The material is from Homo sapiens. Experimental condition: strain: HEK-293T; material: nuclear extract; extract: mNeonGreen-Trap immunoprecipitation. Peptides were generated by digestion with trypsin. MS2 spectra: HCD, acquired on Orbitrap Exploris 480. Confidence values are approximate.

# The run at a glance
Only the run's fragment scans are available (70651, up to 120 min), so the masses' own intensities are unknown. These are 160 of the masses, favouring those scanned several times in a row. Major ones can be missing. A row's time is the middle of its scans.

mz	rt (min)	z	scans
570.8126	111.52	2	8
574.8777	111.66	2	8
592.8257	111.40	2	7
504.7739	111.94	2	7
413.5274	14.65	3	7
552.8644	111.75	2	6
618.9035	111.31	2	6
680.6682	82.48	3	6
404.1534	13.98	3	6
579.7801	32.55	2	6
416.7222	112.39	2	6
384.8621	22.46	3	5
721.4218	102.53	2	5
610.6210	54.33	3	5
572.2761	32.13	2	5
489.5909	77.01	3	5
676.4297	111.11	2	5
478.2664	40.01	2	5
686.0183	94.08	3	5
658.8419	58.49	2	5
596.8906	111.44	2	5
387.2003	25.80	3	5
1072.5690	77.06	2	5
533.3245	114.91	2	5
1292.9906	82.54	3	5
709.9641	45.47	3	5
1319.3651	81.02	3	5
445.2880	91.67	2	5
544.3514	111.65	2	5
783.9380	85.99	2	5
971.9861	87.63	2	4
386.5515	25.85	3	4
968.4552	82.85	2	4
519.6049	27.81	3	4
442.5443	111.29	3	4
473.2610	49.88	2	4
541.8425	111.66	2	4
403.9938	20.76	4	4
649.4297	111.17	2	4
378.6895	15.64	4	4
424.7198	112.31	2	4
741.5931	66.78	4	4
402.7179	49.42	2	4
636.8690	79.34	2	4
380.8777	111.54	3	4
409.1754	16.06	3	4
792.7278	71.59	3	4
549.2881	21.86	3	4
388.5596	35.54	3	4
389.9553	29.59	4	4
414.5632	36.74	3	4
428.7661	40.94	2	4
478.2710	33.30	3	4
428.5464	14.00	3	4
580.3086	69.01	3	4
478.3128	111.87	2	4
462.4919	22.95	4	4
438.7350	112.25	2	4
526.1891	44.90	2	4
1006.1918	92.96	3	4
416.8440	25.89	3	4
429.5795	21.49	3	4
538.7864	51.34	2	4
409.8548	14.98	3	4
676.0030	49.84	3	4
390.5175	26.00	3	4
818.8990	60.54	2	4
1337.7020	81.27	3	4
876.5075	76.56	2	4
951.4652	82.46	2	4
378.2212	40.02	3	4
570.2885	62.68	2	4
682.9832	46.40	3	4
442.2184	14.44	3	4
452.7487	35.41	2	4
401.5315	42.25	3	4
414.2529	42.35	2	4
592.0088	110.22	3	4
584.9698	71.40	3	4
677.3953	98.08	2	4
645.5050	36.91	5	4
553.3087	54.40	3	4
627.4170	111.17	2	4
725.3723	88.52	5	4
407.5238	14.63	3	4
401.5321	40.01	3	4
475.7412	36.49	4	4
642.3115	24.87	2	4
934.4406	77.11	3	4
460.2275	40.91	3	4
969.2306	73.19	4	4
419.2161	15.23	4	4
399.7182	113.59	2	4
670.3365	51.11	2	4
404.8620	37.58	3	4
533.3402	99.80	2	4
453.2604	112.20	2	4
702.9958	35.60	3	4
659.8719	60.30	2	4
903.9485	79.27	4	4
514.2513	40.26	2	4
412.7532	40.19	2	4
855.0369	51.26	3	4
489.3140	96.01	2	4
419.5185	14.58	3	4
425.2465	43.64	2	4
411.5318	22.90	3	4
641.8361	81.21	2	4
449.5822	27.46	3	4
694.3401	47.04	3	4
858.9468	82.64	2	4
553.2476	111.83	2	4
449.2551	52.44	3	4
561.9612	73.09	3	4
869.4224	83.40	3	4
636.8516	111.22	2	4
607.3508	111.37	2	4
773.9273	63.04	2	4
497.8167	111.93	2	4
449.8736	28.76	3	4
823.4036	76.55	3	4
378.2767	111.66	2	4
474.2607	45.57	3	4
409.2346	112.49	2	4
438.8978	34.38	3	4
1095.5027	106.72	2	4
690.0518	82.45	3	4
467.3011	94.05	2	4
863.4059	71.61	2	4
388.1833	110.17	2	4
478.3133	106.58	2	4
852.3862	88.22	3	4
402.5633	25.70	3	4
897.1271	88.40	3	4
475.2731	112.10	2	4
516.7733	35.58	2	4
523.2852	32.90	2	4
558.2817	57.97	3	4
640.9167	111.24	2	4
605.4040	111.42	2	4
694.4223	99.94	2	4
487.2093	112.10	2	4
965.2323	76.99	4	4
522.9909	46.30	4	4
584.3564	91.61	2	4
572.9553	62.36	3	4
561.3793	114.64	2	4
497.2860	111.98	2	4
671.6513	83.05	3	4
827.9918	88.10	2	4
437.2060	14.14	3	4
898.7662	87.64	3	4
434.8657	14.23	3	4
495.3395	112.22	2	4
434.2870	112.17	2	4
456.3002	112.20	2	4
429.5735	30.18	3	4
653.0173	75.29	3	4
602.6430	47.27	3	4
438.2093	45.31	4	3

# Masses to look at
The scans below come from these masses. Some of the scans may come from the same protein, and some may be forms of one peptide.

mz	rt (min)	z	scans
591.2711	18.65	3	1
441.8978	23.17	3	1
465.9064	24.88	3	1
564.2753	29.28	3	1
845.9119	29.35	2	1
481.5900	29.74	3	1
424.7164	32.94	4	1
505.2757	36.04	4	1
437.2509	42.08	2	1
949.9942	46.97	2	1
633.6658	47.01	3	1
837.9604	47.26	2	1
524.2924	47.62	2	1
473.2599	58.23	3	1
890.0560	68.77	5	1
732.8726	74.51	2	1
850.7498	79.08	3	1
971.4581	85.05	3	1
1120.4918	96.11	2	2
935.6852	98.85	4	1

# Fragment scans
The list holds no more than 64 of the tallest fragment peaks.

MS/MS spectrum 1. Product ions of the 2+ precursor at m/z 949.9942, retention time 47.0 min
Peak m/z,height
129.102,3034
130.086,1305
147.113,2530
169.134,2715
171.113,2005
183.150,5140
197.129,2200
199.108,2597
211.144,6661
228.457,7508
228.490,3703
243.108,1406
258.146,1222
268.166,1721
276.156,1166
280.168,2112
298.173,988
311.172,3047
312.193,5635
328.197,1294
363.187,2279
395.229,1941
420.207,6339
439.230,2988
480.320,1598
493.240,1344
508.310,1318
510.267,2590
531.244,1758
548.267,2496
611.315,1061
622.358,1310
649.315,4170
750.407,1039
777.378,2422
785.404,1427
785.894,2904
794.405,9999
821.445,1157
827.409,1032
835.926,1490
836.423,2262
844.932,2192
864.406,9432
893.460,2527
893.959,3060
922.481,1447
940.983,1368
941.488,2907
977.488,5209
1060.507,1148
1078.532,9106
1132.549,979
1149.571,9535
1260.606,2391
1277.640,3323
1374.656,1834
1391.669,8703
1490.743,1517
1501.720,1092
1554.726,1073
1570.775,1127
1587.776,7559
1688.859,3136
Matched peaks: y1 = 147.113, y2 = 276.156, y3 = 363.187, y4 = 420.207, y5 = 548.267, y6 = 649.315, y7 = 777.378, y8 = 864.406, y9 = 977.488, y10 = 1078.532, y11 = 1149.571, y12 = 1277.640, y13 = 1391.669, y14 = 1490.743, y15 = 1587.776, y15^2+ = 794.405, y16 = 1688.859, y16^2+ = 844.932, y17^2+ = 893.460, b2 = 211.144, b3 = 312.193, b5 = 508.310, b6 = 622.358, b7 = 750.407, b8 = 821.445, b9 = 922.481, y1-18 = 129.102, y1-17 = 130.086, y2-18 = 258.146, y5-17 = 531.244, y10-18 = 1060.507, y11-17 = 1132.549, y12-17 = 1260.606, y13-17 = 1374.656, y15-17 = 1570.775, y15-18^2+ = 785.404, y15-17^2+ = 785.894, y16-18^2+ = 835.926, y16-17^2+ = 836.423, a2 = 183.150, a5 = 480.320, parent-18^2+ = 940.983, parent-17^2+ = 941.488, int(PV-28) = 169.134, int(PT-28) = 171.113, int(PV) = 197.129, int(PT) = 199.108, int(NQ) = 243.108, int(TPV-18) = 280.168, int(TPV) = 298.173, int(PVN) = 311.172, int(PTPV) = 395.229, int(PVNQ) = 439.230, int(PVNQA) = 510.267, int(PVNQAT) = 611.315, y17^2+ 13C = 893.959
Potential peptides:
1. LPTPVNQATLSQTQGSEK (confidence 99%)
From: Transcriptional regulator Kaiso (ZBTB33, Q86T24)

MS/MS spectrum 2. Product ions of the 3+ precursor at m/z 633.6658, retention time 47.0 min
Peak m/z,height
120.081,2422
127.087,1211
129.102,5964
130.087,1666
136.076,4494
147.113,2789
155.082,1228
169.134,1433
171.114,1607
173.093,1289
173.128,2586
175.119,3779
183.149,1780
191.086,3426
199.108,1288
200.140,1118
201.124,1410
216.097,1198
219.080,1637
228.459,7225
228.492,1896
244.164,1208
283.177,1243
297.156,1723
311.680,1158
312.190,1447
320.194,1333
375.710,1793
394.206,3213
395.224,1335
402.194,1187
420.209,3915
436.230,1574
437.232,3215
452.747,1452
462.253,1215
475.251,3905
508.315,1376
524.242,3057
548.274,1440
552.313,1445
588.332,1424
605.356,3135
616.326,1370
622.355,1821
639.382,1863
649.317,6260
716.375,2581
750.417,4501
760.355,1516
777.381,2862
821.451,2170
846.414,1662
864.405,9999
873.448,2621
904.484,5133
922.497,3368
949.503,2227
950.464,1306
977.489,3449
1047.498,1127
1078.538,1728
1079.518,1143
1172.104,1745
Same neutral mass as scan 1, in a different charge state and at about the same time. The peaks in common include that scan's y1, y4, y5, y6, y7, y8, y9 and y10.
Matched peaks: y1 = 147.113, y4 = 420.209, y5 = 548.274, y6 = 649.317, y7 = 777.381, y8 = 864.405, y9 = 977.489, y10 = 1078.538, b3 = 312.190, b5 = 508.315, b6 = 622.355, b7 = 750.417, b8 = 821.451, b9 = 922.497, y1-18 = 129.102, y1-17 = 130.087, y3-18^2+ = 173.093, y4-18 = 402.194, y7-17 = 760.355, b9-18 = 904.484, a2 = 183.149
Potential peptides:
1. LPTPVNQATLSQTQGSEK (confidence 98%)
From: Transcriptional regulator Kaiso (ZBTB33, Q86T24)

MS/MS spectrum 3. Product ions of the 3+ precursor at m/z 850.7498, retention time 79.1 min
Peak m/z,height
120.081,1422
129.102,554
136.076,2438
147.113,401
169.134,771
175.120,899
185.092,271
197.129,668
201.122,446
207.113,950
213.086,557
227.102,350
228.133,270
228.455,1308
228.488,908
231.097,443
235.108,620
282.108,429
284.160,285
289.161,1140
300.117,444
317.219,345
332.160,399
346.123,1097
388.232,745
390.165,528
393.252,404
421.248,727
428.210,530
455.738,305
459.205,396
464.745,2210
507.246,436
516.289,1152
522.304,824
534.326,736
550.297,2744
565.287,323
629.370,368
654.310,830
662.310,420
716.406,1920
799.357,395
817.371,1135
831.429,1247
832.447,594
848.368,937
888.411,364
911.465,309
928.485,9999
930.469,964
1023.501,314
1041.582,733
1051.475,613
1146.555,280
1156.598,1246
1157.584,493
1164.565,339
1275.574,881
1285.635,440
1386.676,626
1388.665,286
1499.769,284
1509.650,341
Matched peaks: y1 = 175.120, y3 = 289.161, y4 = 388.232, y5 = 516.289, y6 = 629.370, y7 = 716.406, y8 = 831.429, y9 = 928.485, y9^2+ = 464.745, y10 = 1041.582, y11 = 1156.598, y12 = 1285.635, y13 = 1386.676, y14 = 1499.769, b2 = 235.108, b3 = 332.160, b7 = 662.310, b9 = 888.411, b10 = 1051.475, b11 = 1164.565, y9-17 = 911.465, y9-18^2+ = 455.738, b11-18 = 1146.555, a2 = 207.113, int(PV-28) = 169.134, int(SP) = 185.092, int(PV) = 197.129, int(SI) = 201.122, int(PD) = 213.086, int(PE) = 227.102, int(QV) = 228.133, int(TE) = 231.097, int(PDS-18) = 282.108, int(PVS) = 284.160, int(PDS) = 300.117, int(TED) = 346.123, int(PEY) = 390.165, int(EYLT) = 507.246, Imm-Y = 136.076
Potential peptides:
1. AYPVSGSPEYLTEDLPDSIQVGGR (confidence 99%)
From: PHD finger protein 3 (PHF3, Q92576)

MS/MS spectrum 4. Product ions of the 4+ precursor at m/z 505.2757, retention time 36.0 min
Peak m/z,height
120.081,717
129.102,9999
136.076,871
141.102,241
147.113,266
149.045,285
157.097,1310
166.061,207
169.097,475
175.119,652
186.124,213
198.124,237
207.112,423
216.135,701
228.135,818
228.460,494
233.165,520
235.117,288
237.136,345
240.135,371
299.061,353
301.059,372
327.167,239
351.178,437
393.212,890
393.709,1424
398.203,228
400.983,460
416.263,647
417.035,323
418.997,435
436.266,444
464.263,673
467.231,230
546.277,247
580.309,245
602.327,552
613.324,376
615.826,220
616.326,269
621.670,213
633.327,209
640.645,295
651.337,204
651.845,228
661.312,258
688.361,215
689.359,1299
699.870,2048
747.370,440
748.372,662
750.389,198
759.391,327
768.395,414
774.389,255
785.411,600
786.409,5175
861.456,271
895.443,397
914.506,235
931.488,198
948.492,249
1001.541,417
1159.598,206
Matched peaks: y1 = 175.119, y3 = 416.263, y5 = 602.327, y6 = 689.359, y7 = 786.409, y7^2+ = 393.709, y8 = 914.506, y9 = 1001.541, y11 = 1159.598, y11^2+ = 580.309, y12^2+ = 615.826, y13^2+ = 651.337, y14^2+ = 699.870, y15^2+ = 768.395, y18^2+ = 931.488, b2 = 157.097, y15-18^2+ = 759.391, a2 = 129.102, int(PA-28) = 141.102, int(PA) = 169.097, int(SK-18) = 198.124, int(SK) = 216.135, int(LN) = 228.135, int(HP) = 235.117, int(VH) = 237.136, int(PAA) = 240.135, int(PAAS) = 327.167, int(NVH) = 351.178, int(PAASA) = 398.203, int(LNVH) = 464.263, y12^2+ 13C = 616.326, y13^2+ 13C = 651.845
Potential peptides:
1. GVLNVHPAASASKPSADQIR (confidence 99%)
From: PHD finger protein 3 (PHF3, Q92576)

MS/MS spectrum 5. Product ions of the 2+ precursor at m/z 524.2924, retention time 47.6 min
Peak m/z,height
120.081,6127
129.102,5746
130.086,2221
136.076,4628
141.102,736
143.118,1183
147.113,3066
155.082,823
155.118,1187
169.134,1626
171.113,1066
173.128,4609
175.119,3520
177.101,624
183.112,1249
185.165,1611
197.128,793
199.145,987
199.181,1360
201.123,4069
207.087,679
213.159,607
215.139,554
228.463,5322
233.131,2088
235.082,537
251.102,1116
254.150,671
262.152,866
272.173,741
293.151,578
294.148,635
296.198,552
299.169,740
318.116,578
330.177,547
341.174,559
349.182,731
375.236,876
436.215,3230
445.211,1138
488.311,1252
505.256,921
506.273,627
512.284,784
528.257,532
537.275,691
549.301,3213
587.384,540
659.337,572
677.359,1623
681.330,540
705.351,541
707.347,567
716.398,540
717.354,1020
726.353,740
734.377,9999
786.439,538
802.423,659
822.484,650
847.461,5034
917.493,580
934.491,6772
Matched peaks: y1 = 175.119, y2 = 262.152, y3 = 349.182, y4 = 436.215, y5 = 549.301, y6 = 677.359, y7 = 734.377, y8 = 847.461, y9 = 934.491, b2 = 201.123, b8 = 786.439, y6-18 = 659.337, y6-18^2+ = 330.177, y7-17 = 717.354, b2-18 = 183.112, b3-18 = 296.198, a2 = 173.128, int(LG-28) = 143.118, int(LG) = 171.113, int(LGQ) = 299.169
Potential peptides:
1. ISLGQLSSSR (confidence 99%)
From: Mitochondrial fission regulator 2 (MTFR2, Q6P444)

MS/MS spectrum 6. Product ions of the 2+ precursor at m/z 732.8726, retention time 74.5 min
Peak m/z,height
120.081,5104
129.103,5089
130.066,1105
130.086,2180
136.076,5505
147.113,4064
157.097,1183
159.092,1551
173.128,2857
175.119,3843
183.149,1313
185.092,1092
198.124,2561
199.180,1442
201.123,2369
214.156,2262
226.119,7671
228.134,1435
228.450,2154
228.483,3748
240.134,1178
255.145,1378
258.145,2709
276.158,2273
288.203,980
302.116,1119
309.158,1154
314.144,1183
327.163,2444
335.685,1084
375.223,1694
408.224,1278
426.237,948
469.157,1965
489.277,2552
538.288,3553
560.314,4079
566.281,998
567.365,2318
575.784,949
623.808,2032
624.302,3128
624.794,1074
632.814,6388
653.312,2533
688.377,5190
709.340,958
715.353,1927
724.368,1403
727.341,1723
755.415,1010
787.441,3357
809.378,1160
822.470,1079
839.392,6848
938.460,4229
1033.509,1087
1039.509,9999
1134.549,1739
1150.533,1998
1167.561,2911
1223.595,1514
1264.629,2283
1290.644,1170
Matched peaks: y1 = 147.113, y2 = 276.158, y3 = 375.223, y4 = 538.288, y5 = 653.312, y6 = 839.392, y7 = 938.460, y8 = 1039.509, y9 = 1167.561, y10 = 1264.629, y10^2+ = 632.814, b2 = 201.123, b4 = 426.237, y1-18 = 129.103, y1-17 = 130.086, y2-18 = 258.145, y9-17 = 1150.533, y10-18^2+ = 623.808, y10-17^2+ = 624.302, b4-18 = 408.224, a2 = 173.128, int(SP-28) = 157.097, int(SP) = 185.092, int(PQ-28) = 198.124, int(PQ) = 226.119, int(WD) = 302.116, int(PQT-18) = 309.158, int(PQT) = 327.163, int(PQTVWD) = 727.341, Imm-Y = 136.076, Imm-W = 159.092
Potential peptides:
1. ISPQTVWDYVEK (confidence 99%)
From: PHD finger protein 3 (PHF3, Q92576)

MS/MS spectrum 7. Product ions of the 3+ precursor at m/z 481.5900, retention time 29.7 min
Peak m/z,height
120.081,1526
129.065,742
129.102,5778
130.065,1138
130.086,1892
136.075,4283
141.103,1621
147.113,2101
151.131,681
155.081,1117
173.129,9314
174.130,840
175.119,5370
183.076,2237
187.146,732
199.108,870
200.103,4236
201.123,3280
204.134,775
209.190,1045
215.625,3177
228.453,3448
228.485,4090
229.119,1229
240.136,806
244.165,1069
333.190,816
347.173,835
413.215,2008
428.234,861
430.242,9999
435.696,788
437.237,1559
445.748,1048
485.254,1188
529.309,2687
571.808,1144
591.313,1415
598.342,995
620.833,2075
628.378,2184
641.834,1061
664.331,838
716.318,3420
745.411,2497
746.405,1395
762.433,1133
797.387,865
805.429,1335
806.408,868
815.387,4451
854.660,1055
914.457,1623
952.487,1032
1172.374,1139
Matched peaks: y1 = 175.119, y3 = 333.190, y4 = 430.242, y4^2+ = 215.625, y5 = 529.309, y6 = 628.378, b7 = 716.318, b8 = 815.387, b9 = 914.457, y4-17 = 413.215, b8-18 = 797.387
Potential peptides:
1. KNEESGAVVVPGTR (confidence 90%)
From: Exonuclease 1 (EXO1, Q9UQ84)

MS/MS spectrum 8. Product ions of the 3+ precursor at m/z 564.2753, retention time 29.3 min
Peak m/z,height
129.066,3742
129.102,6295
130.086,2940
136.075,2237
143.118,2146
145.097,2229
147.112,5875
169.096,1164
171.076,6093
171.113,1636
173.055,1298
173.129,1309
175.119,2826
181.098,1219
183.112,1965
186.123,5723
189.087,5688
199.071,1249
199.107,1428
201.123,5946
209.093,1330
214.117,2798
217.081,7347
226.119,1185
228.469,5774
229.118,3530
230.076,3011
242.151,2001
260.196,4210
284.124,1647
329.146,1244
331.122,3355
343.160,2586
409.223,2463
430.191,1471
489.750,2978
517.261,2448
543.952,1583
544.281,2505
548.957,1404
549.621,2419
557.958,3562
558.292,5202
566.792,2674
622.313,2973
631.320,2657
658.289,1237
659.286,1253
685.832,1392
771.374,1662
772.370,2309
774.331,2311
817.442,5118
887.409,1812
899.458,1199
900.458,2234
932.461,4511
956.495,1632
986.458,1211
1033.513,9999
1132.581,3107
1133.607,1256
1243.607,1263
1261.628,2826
Matched peaks: y1 = 147.112, y2 = 260.196, y7 = 817.442, y7^2+ = 409.223, y8 = 932.461, y9 = 1033.513, y9^2+ = 517.261, y10 = 1132.581, y10^2+ = 566.792, y11 = 1261.628, y11^2+ = 631.320, b2 = 217.081, b3 = 331.122, b4 = 430.191, y1-18 = 129.102, y1-17 = 130.086, y11-18 = 1243.607, y11-18^2+ = 622.313, b2-18 = 199.071, a2 = 189.087, int(DG) = 173.055, int(VT-28) = 173.129, int(VT-18) = 183.112, int(NV-28) = 186.123, int(VT) = 201.123, int(NV) = 214.117, int(VE) = 229.118, int(DN) = 230.076, int(DNV) = 329.146, int(NVE) = 343.160
Potential peptides:
1. TDNVEVTDGENKEIK (confidence 99%)
From: PHD finger protein 3 (PHF3, Q92576)

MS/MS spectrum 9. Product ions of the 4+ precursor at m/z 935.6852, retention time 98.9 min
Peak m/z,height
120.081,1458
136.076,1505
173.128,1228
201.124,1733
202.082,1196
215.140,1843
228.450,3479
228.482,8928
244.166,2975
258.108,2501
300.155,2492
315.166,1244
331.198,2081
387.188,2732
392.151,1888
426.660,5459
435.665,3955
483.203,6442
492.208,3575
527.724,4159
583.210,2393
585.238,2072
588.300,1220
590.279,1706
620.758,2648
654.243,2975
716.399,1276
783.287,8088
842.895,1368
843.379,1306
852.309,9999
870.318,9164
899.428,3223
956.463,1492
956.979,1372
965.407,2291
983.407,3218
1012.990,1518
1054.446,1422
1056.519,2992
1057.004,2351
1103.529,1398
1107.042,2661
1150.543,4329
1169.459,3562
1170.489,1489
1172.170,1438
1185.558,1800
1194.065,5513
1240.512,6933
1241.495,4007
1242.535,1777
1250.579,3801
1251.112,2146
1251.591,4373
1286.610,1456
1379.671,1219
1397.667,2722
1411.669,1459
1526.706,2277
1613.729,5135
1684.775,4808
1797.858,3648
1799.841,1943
Matched peaks: y2 = 244.166, y3 = 331.198, y5 = 588.300, y6 = 716.399, y9 = 1103.529, y10 = 1250.579, y11 = 1397.667, y12 = 1526.706, y13 = 1613.729, y14 = 1684.775, y14^2+ = 842.895, y15 = 1797.858, y15^2+ = 899.428, y17^2+ = 1012.990, y18^2+ = 1056.519, y19^2+ = 1107.042, y20^2+ = 1150.543, y21^2+ = 1194.065, b5 = 583.210, b6 = 654.243, b7 = 783.287, b7^2+ = 392.151, b8 = 870.318, b8^2+ = 435.665, b9 = 983.407, b9^2+ = 492.208, b10 = 1054.446, b10^2+ = 527.724, b11 = 1169.459, b11^2+ = 585.238, b12 = 1240.512, b12^2+ = 620.758, y8-18 = 956.463, y11-18 = 1379.671, y21-17^2+ = 1185.558, b8-18 = 852.309, b8-18^2+ = 426.660, b9-18 = 965.407, b9-18^2+ = 483.203, int(SI-28) = 173.128, int(SI) = 201.124, int(SN) = 202.082, int(QE) = 258.108, int(IAD) = 300.155, int(SNI) = 315.166, int(EEK) = 387.188, Imm-F = 120.081, y10 13C = 1251.591
Potential peptides:
1. HSDNEAESIADALSSTSNILASEFFEEEKQESPK (confidence 99%)
From: PHD finger protein 3 (PHF3, Q92576)

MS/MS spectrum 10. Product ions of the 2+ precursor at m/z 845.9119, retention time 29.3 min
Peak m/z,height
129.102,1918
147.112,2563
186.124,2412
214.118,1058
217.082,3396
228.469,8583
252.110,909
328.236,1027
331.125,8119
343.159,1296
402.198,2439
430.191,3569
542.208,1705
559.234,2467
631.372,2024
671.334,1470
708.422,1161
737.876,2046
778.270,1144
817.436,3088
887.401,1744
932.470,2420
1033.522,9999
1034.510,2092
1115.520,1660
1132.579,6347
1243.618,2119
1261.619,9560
The same neutral mass as scan 8, in a different charge state and at about the same time. The peaks in common include that scan's b3, b4, y1, y7, y8, y9, y10 and y11.
Matched peaks: y1 = 147.112, y5 = 631.372, y7 = 817.436, y8 = 932.470, y9 = 1033.522, y10 = 1132.579, y11 = 1261.619, y13^2+ = 737.876, b2 = 217.082, b3 = 331.125, b4 = 430.191, b5 = 559.234, y1-18 = 129.102, y11-18 = 1243.618, b5-17 = 542.208, a4 = 402.198, int(NV-28) = 186.124, int(NV) = 214.118, int(NVE) = 343.159
Potential peptides:
1. TDNVEVTDGENKEIK (confidence 99%)
From: PHD finger protein 3 (PHF3, Q92576)

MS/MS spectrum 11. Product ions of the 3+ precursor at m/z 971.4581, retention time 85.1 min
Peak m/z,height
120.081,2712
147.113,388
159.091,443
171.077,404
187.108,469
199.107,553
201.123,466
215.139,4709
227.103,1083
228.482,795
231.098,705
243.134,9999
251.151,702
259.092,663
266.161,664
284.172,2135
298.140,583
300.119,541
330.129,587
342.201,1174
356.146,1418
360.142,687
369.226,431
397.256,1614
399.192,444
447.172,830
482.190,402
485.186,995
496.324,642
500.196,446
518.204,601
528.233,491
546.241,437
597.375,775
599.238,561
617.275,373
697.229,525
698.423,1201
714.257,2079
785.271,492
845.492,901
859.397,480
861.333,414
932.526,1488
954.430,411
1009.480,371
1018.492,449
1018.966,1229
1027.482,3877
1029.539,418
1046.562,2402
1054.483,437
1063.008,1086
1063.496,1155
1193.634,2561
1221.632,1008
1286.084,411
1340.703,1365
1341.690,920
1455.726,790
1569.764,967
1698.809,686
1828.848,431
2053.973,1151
Matched peaks: y1 = 147.113, y2 = 284.172, y3 = 397.256, y4 = 496.324, y5 = 597.375, y6 = 698.423, y7 = 845.492, y8 = 932.526, y9 = 1046.562, y10 = 1193.634, y11 = 1340.703, y12 = 1455.726, y13 = 1569.764, y14 = 1698.809, y17 = 2053.973, y17^2+ = 1027.482, y18^2+ = 1063.008, y22^2+ = 1286.084, b2 = 243.134, b3 = 342.201, b8 = 859.397, y2-18 = 266.161, y9-17 = 1029.539, y17-18^2+ = 1018.492, y17-17^2+ = 1018.966, y18-17^2+ = 1054.483, a2 = 215.139, int(VS) = 187.108, int(PE-28) = 199.107, int(TV) = 201.123, int(PE) = 227.103, int(TE) = 231.098, int(LH) = 251.151, int(EE) = 259.092, int(EAP) = 298.140, int(EEA) = 330.129, int(PEE) = 356.146, int(TEE) = 360.142, int(STEE) = 447.172, int(PEEE) = 485.186, int(PEEEND) = 714.257, Imm-F = 120.081
Potential peptides:
1. IEVSTEEAPEEENDFFNSFTTVLHK (confidence 99%)
From: PHD finger protein 3 (PHF3, Q92576)

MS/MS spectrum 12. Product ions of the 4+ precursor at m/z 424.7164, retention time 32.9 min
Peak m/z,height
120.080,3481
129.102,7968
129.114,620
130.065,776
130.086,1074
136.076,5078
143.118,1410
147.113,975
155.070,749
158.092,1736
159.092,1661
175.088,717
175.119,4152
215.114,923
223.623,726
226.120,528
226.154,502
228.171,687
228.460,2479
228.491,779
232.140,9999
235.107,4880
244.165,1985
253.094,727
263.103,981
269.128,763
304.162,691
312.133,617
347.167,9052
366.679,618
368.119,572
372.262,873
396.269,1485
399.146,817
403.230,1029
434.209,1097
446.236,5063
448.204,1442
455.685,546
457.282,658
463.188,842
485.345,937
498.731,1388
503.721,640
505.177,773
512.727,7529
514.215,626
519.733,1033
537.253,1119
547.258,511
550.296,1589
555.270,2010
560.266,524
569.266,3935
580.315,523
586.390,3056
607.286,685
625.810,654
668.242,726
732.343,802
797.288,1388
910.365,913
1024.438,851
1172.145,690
Matched peaks: y1 = 175.119, y2 = 232.140, y3 = 347.167, y4 = 446.236, y4^2+ = 223.623, b2 = 228.171, b6 = 732.343, b6^2+ = 366.679, b7^2+ = 448.204, b8 = 1024.438, b8^2+ = 512.727, b9^2+ = 569.266, b10^2+ = 625.810, y1-17 = 158.092, y2-17 = 215.114, b8-18^2+ = 503.721, b9-18^2+ = 560.266, int(HD) = 253.094, int(HDD) = 368.119, int(HDDH) = 505.177, Imm-R = 129.114, Imm-Y = 136.076
Potential peptides:
1. VKHDDHYELIVDGR (confidence 98%)
From: Transcriptional regulator Kaiso (ZBTB33, Q86T24)

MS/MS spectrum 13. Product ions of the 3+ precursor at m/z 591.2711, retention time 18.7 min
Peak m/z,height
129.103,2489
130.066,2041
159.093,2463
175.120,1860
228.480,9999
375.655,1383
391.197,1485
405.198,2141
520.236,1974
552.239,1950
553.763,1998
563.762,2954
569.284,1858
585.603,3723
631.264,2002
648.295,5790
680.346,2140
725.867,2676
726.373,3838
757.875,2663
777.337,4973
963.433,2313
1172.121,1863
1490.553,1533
Matched peaks: y1 = 175.120, y3 = 391.197, y4 = 520.236, y5 = 648.295, y6 = 777.337, b5 = 680.346, b6^2+ = 405.198, y5-17 = 631.264, b8-18^2+ = 553.763, parent-17^3+ = 585.603, Imm-W = 159.093
Potential peptides:
1. ERHEKEWEQESER (confidence 99%)
From: PHD finger protein 3 (PHF3, Q92576)

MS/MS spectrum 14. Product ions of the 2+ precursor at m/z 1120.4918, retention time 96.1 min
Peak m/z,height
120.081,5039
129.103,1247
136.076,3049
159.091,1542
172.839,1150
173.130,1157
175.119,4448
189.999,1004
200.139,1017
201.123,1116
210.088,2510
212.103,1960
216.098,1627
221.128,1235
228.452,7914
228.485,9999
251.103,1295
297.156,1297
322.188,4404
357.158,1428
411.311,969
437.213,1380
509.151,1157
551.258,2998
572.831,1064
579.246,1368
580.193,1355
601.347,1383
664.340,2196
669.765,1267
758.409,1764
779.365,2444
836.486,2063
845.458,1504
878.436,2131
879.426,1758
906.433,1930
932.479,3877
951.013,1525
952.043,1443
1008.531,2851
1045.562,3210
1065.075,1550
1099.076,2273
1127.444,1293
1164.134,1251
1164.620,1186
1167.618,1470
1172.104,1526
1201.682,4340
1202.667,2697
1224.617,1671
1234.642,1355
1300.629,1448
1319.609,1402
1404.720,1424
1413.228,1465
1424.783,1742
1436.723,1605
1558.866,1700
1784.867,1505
Matched peaks: -
Potential peptides: unidentified

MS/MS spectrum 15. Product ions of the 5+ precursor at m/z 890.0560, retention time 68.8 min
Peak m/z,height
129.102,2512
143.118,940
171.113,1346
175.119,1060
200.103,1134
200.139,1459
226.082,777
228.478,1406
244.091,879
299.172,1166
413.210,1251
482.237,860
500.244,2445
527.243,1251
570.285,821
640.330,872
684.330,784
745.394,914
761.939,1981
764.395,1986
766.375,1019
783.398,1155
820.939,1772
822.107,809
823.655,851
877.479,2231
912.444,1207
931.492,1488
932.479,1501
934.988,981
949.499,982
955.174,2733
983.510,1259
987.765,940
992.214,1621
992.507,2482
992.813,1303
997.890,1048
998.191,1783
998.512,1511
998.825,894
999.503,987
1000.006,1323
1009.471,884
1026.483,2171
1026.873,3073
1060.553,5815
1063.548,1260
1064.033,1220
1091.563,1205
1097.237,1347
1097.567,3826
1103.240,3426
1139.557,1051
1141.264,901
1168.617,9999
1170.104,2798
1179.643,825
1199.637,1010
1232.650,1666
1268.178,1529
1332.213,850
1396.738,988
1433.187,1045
Matched peaks: y1 = 175.119, y11 = 1396.738, y12^2+ = 764.395, y13^2+ = 820.939, y14^2+ = 877.479, y15^2+ = 934.988, y16^2+ = 999.503, y17^2+ = 1063.548, y19^2+ = 1168.617, y20^2+ = 1232.650, y20^3+ = 822.107, y21^2+ = 1268.178, y22^2+ = 1332.213, y23^3+ = 931.492, y24^3+ = 955.174, y26^3+ = 1026.873, y27^3+ = 1060.553, y28^3+ = 1103.240, b2 = 171.113, b3 = 299.172, b4 = 413.210, b5 = 500.244, b7 = 684.330, b8 = 783.398, b9 = 912.444, b10 = 1026.483, b11 = 1139.557, b5-18 = 482.237, b8-17 = 766.375, b10-17 = 1009.471, a2 = 143.118, int(AQ) = 200.103, int(AK) = 200.139, int(EN-18) = 226.082, int(EN) = 244.091, int(PSVEN) = 527.243, int(PSVENI) = 640.330, y16^2+ 13C = 1000.006
Potential peptides:
1. VAQNSPSVENIQTSQAEQAKPLQEDILMQNIETVHPFRR (confidence 99%)
From: PHD finger protein 3 (PHF3, Q92576)

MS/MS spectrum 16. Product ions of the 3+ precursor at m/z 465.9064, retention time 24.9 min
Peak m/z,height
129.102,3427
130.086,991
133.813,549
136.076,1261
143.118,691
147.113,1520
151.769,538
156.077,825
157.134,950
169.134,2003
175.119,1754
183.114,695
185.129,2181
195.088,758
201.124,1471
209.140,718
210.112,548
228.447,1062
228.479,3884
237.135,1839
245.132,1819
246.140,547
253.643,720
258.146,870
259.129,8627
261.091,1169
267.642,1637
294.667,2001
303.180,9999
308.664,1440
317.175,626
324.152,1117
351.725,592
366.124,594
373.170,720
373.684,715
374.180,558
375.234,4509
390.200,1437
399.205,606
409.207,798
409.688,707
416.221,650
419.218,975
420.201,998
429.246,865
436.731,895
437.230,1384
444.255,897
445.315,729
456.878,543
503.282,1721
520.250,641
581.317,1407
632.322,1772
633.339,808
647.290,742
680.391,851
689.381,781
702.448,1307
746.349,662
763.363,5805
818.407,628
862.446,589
Matched peaks: y1 = 147.113, y3 = 390.200, y4 = 503.282, y5 = 632.322, y6 = 763.363, y7 = 862.446, b2 = 195.088, b4 = 437.230, b5^2+ = 267.642, b6 = 633.339, b6^2+ = 317.175, y1-18 = 129.102, y1-17 = 130.086, y2-18 = 258.146, y2-17 = 259.129, y3-17 = 373.170, y6-17 = 746.349, b4-18 = 419.218, b4-17 = 420.201, b4-18^2+ = 210.112, b6-17^2+ = 308.664, b7-17^2+ = 374.180
Potential peptides:
1. HGKNPVMELNEK (confidence 99%)
From: Interleukin enhancer-binding factor 3 (ILF3, Q12906)

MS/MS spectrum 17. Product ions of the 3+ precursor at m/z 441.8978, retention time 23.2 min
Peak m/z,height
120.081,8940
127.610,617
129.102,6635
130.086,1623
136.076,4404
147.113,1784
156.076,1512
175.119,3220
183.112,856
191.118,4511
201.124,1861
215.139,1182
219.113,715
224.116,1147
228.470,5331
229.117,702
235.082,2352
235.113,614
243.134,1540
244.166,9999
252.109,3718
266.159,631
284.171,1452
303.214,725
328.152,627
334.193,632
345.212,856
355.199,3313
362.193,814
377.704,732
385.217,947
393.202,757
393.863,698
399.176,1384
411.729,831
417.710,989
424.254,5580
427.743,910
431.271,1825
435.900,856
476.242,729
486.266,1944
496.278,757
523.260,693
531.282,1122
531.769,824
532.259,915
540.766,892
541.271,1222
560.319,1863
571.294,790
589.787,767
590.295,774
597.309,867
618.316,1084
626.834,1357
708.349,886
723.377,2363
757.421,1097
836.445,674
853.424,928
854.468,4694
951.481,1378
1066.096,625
Matched peaks: y1 = 147.113, y2 = 284.171, y3 = 385.217, y4 = 486.266, y7 = 757.421, y8 = 854.468, y8^2+ = 427.743, y9^2+ = 496.278, y11^2+ = 626.834, b2 = 219.113, y1-18 = 129.102, y1-17 = 130.086, y2-18 = 266.159, y11-17^2+ = 618.316, a2 = 191.118, parent-18^3+ = 435.900, int(FNH) = 399.176, Imm-F = 120.081
Potential peptides:
1. AFNHPSALTTHK (confidence 99%)
From: Zinc finger protein 714 (ZNF714, Q96N38)

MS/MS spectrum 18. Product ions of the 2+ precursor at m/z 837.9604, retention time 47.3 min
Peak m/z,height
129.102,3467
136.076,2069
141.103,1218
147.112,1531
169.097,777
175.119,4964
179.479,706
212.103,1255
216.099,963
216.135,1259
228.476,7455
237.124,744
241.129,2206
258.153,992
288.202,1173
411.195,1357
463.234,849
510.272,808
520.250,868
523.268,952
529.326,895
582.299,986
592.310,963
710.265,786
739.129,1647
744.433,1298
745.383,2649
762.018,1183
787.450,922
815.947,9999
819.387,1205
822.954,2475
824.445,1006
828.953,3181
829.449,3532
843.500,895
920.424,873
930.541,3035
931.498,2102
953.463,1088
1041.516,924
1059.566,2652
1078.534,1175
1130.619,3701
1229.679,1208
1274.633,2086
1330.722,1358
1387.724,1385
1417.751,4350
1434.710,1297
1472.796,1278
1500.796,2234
Matched peaks: y1 = 175.119, y2 = 288.202, y6 = 744.433, y7 = 843.500, y8 = 930.541, y9 = 1059.566, y10 = 1130.619, y11 = 1229.679, y12 = 1330.722, y13 = 1417.751, y14^2+ = 787.450, b2 = 258.153, b7 = 745.383, b9 = 931.498, b12 = 1274.633, b13 = 1387.724, b14 = 1500.796, b2-17 = 241.129, a14 = 1472.796, parent-18^2+ = 828.953, parent-17^2+ = 829.449, int(SQ) = 216.099
Potential peptides:
1. TRSTVAESVSQQILR (confidence 99%)
From: Active regulator of SIRT1 (RPS19BP1, Q86WX3)

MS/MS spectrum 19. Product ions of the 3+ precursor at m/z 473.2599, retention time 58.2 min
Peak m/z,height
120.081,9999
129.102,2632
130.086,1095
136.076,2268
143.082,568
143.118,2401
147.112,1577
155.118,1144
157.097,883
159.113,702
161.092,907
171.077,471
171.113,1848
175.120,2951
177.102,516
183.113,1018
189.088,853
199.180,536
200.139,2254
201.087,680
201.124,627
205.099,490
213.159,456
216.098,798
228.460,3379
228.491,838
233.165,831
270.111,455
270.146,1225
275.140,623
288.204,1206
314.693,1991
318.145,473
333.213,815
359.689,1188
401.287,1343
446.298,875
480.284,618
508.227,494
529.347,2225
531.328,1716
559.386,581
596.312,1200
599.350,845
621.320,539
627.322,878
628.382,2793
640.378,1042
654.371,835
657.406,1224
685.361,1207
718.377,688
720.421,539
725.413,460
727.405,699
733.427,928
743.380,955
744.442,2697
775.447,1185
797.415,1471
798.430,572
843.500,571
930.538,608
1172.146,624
Compared with scan 18, this peptide measures about 257.15 Da lighter. Shared peaks include that scan's y1, y2, y6, y7 and y8.
Matched peaks: y1 = 175.120, y2 = 288.204, y3 = 401.287, y4 = 529.347, y5 = 657.406, y6 = 744.442, y7 = 843.500, y8 = 930.538, b2 = 189.088, y5-17 = 640.378, y6-17 = 727.405, b2-18 = 171.077, b3-18 = 270.146, a2 = 161.092
Potential peptides:
1. STVAESVSQQILR (confidence 99%)
From: Active regulator of SIRT1 (RPS19BP1, Q86WX3)

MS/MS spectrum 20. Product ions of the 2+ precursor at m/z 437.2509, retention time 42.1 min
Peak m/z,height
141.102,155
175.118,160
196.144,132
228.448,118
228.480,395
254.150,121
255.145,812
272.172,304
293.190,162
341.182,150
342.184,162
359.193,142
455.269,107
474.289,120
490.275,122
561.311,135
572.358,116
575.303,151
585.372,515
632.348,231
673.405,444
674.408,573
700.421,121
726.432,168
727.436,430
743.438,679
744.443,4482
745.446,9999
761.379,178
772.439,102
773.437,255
Matched peaks: y1 = 175.118, y2 = 272.172, y4 = 490.275, y5 = 561.311, y6 = 632.348, y2-17 = 255.145
Potential peptides:
1. QLAAFAPR (confidence 99%)
From: Transmembrane protein 201 (TMEM201, Q5SNT2)

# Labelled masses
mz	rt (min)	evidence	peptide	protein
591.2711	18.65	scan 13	ERHEKEWEQESER	PHF3
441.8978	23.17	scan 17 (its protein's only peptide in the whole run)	AFNHPSALTTHK	ZNF714 (rests on one peptide)
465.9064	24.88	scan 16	HGKNPVMELNEK	ILF3
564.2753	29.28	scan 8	TDNVEVTDGENKEIK	PHF3
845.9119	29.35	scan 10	TDNVEVTDGENKEIK	PHF3
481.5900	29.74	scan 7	KNEESGAVVVPGTR	EXO1
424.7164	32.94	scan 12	VKHDDHYELIVDGR	ZBTB33
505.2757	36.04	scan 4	GVLNVHPAASASKPSADQIR	PHF3
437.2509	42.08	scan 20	QLAAFAPR	TMEM201
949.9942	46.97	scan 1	LPTPVNQATLSQTQGSEK	ZBTB33
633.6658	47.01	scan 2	LPTPVNQATLSQTQGSEK	ZBTB33
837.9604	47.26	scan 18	TRSTVAESVSQQILR	RPS19BP1
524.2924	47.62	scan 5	ISLGQLSSSR	MTFR2
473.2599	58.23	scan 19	STVAESVSQQILR	RPS19BP1
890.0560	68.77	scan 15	VAQNSPSVENIQTSQAEQAKPLQEDILMQNIETVHPFRR	PHF3
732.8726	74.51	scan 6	ISPQTVWDYVEK	PHF3
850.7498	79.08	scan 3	AYPVSGSPEYLTEDLPDSIQVGGR	PHF3
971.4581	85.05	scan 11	IEVSTEEAPEEENDFFNSFTTVLHK	PHF3
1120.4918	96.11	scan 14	unknown	-
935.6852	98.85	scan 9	HSDNEAESIADALSSTSNILASEFFEEEKQESPK	PHF3

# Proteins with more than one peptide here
- Scans 1, 2 and 12: 2 peptides of Transcriptional regulator Kaiso (ZBTB33, Q86T24). These scans cover residues 249-266 and 478-491 of its 672 residues.
- Scans 3, 4, 6, 8, 9, 10, 11, 13 and 15: 8 peptides of PHD finger protein 3 (PHF3, Q92576). These scans cover residues 909-928, 1147-1180, 1225-1260, 1384-1408, 1510-1524, 1718-1756 and 1933-1945 of its 2039 residues.
- Scans 18 and 19: 2 peptides of Active regulator of SIRT1 (RPS19BP1, Q86WX3). These scans cover residues 82-96 of its 136 residues.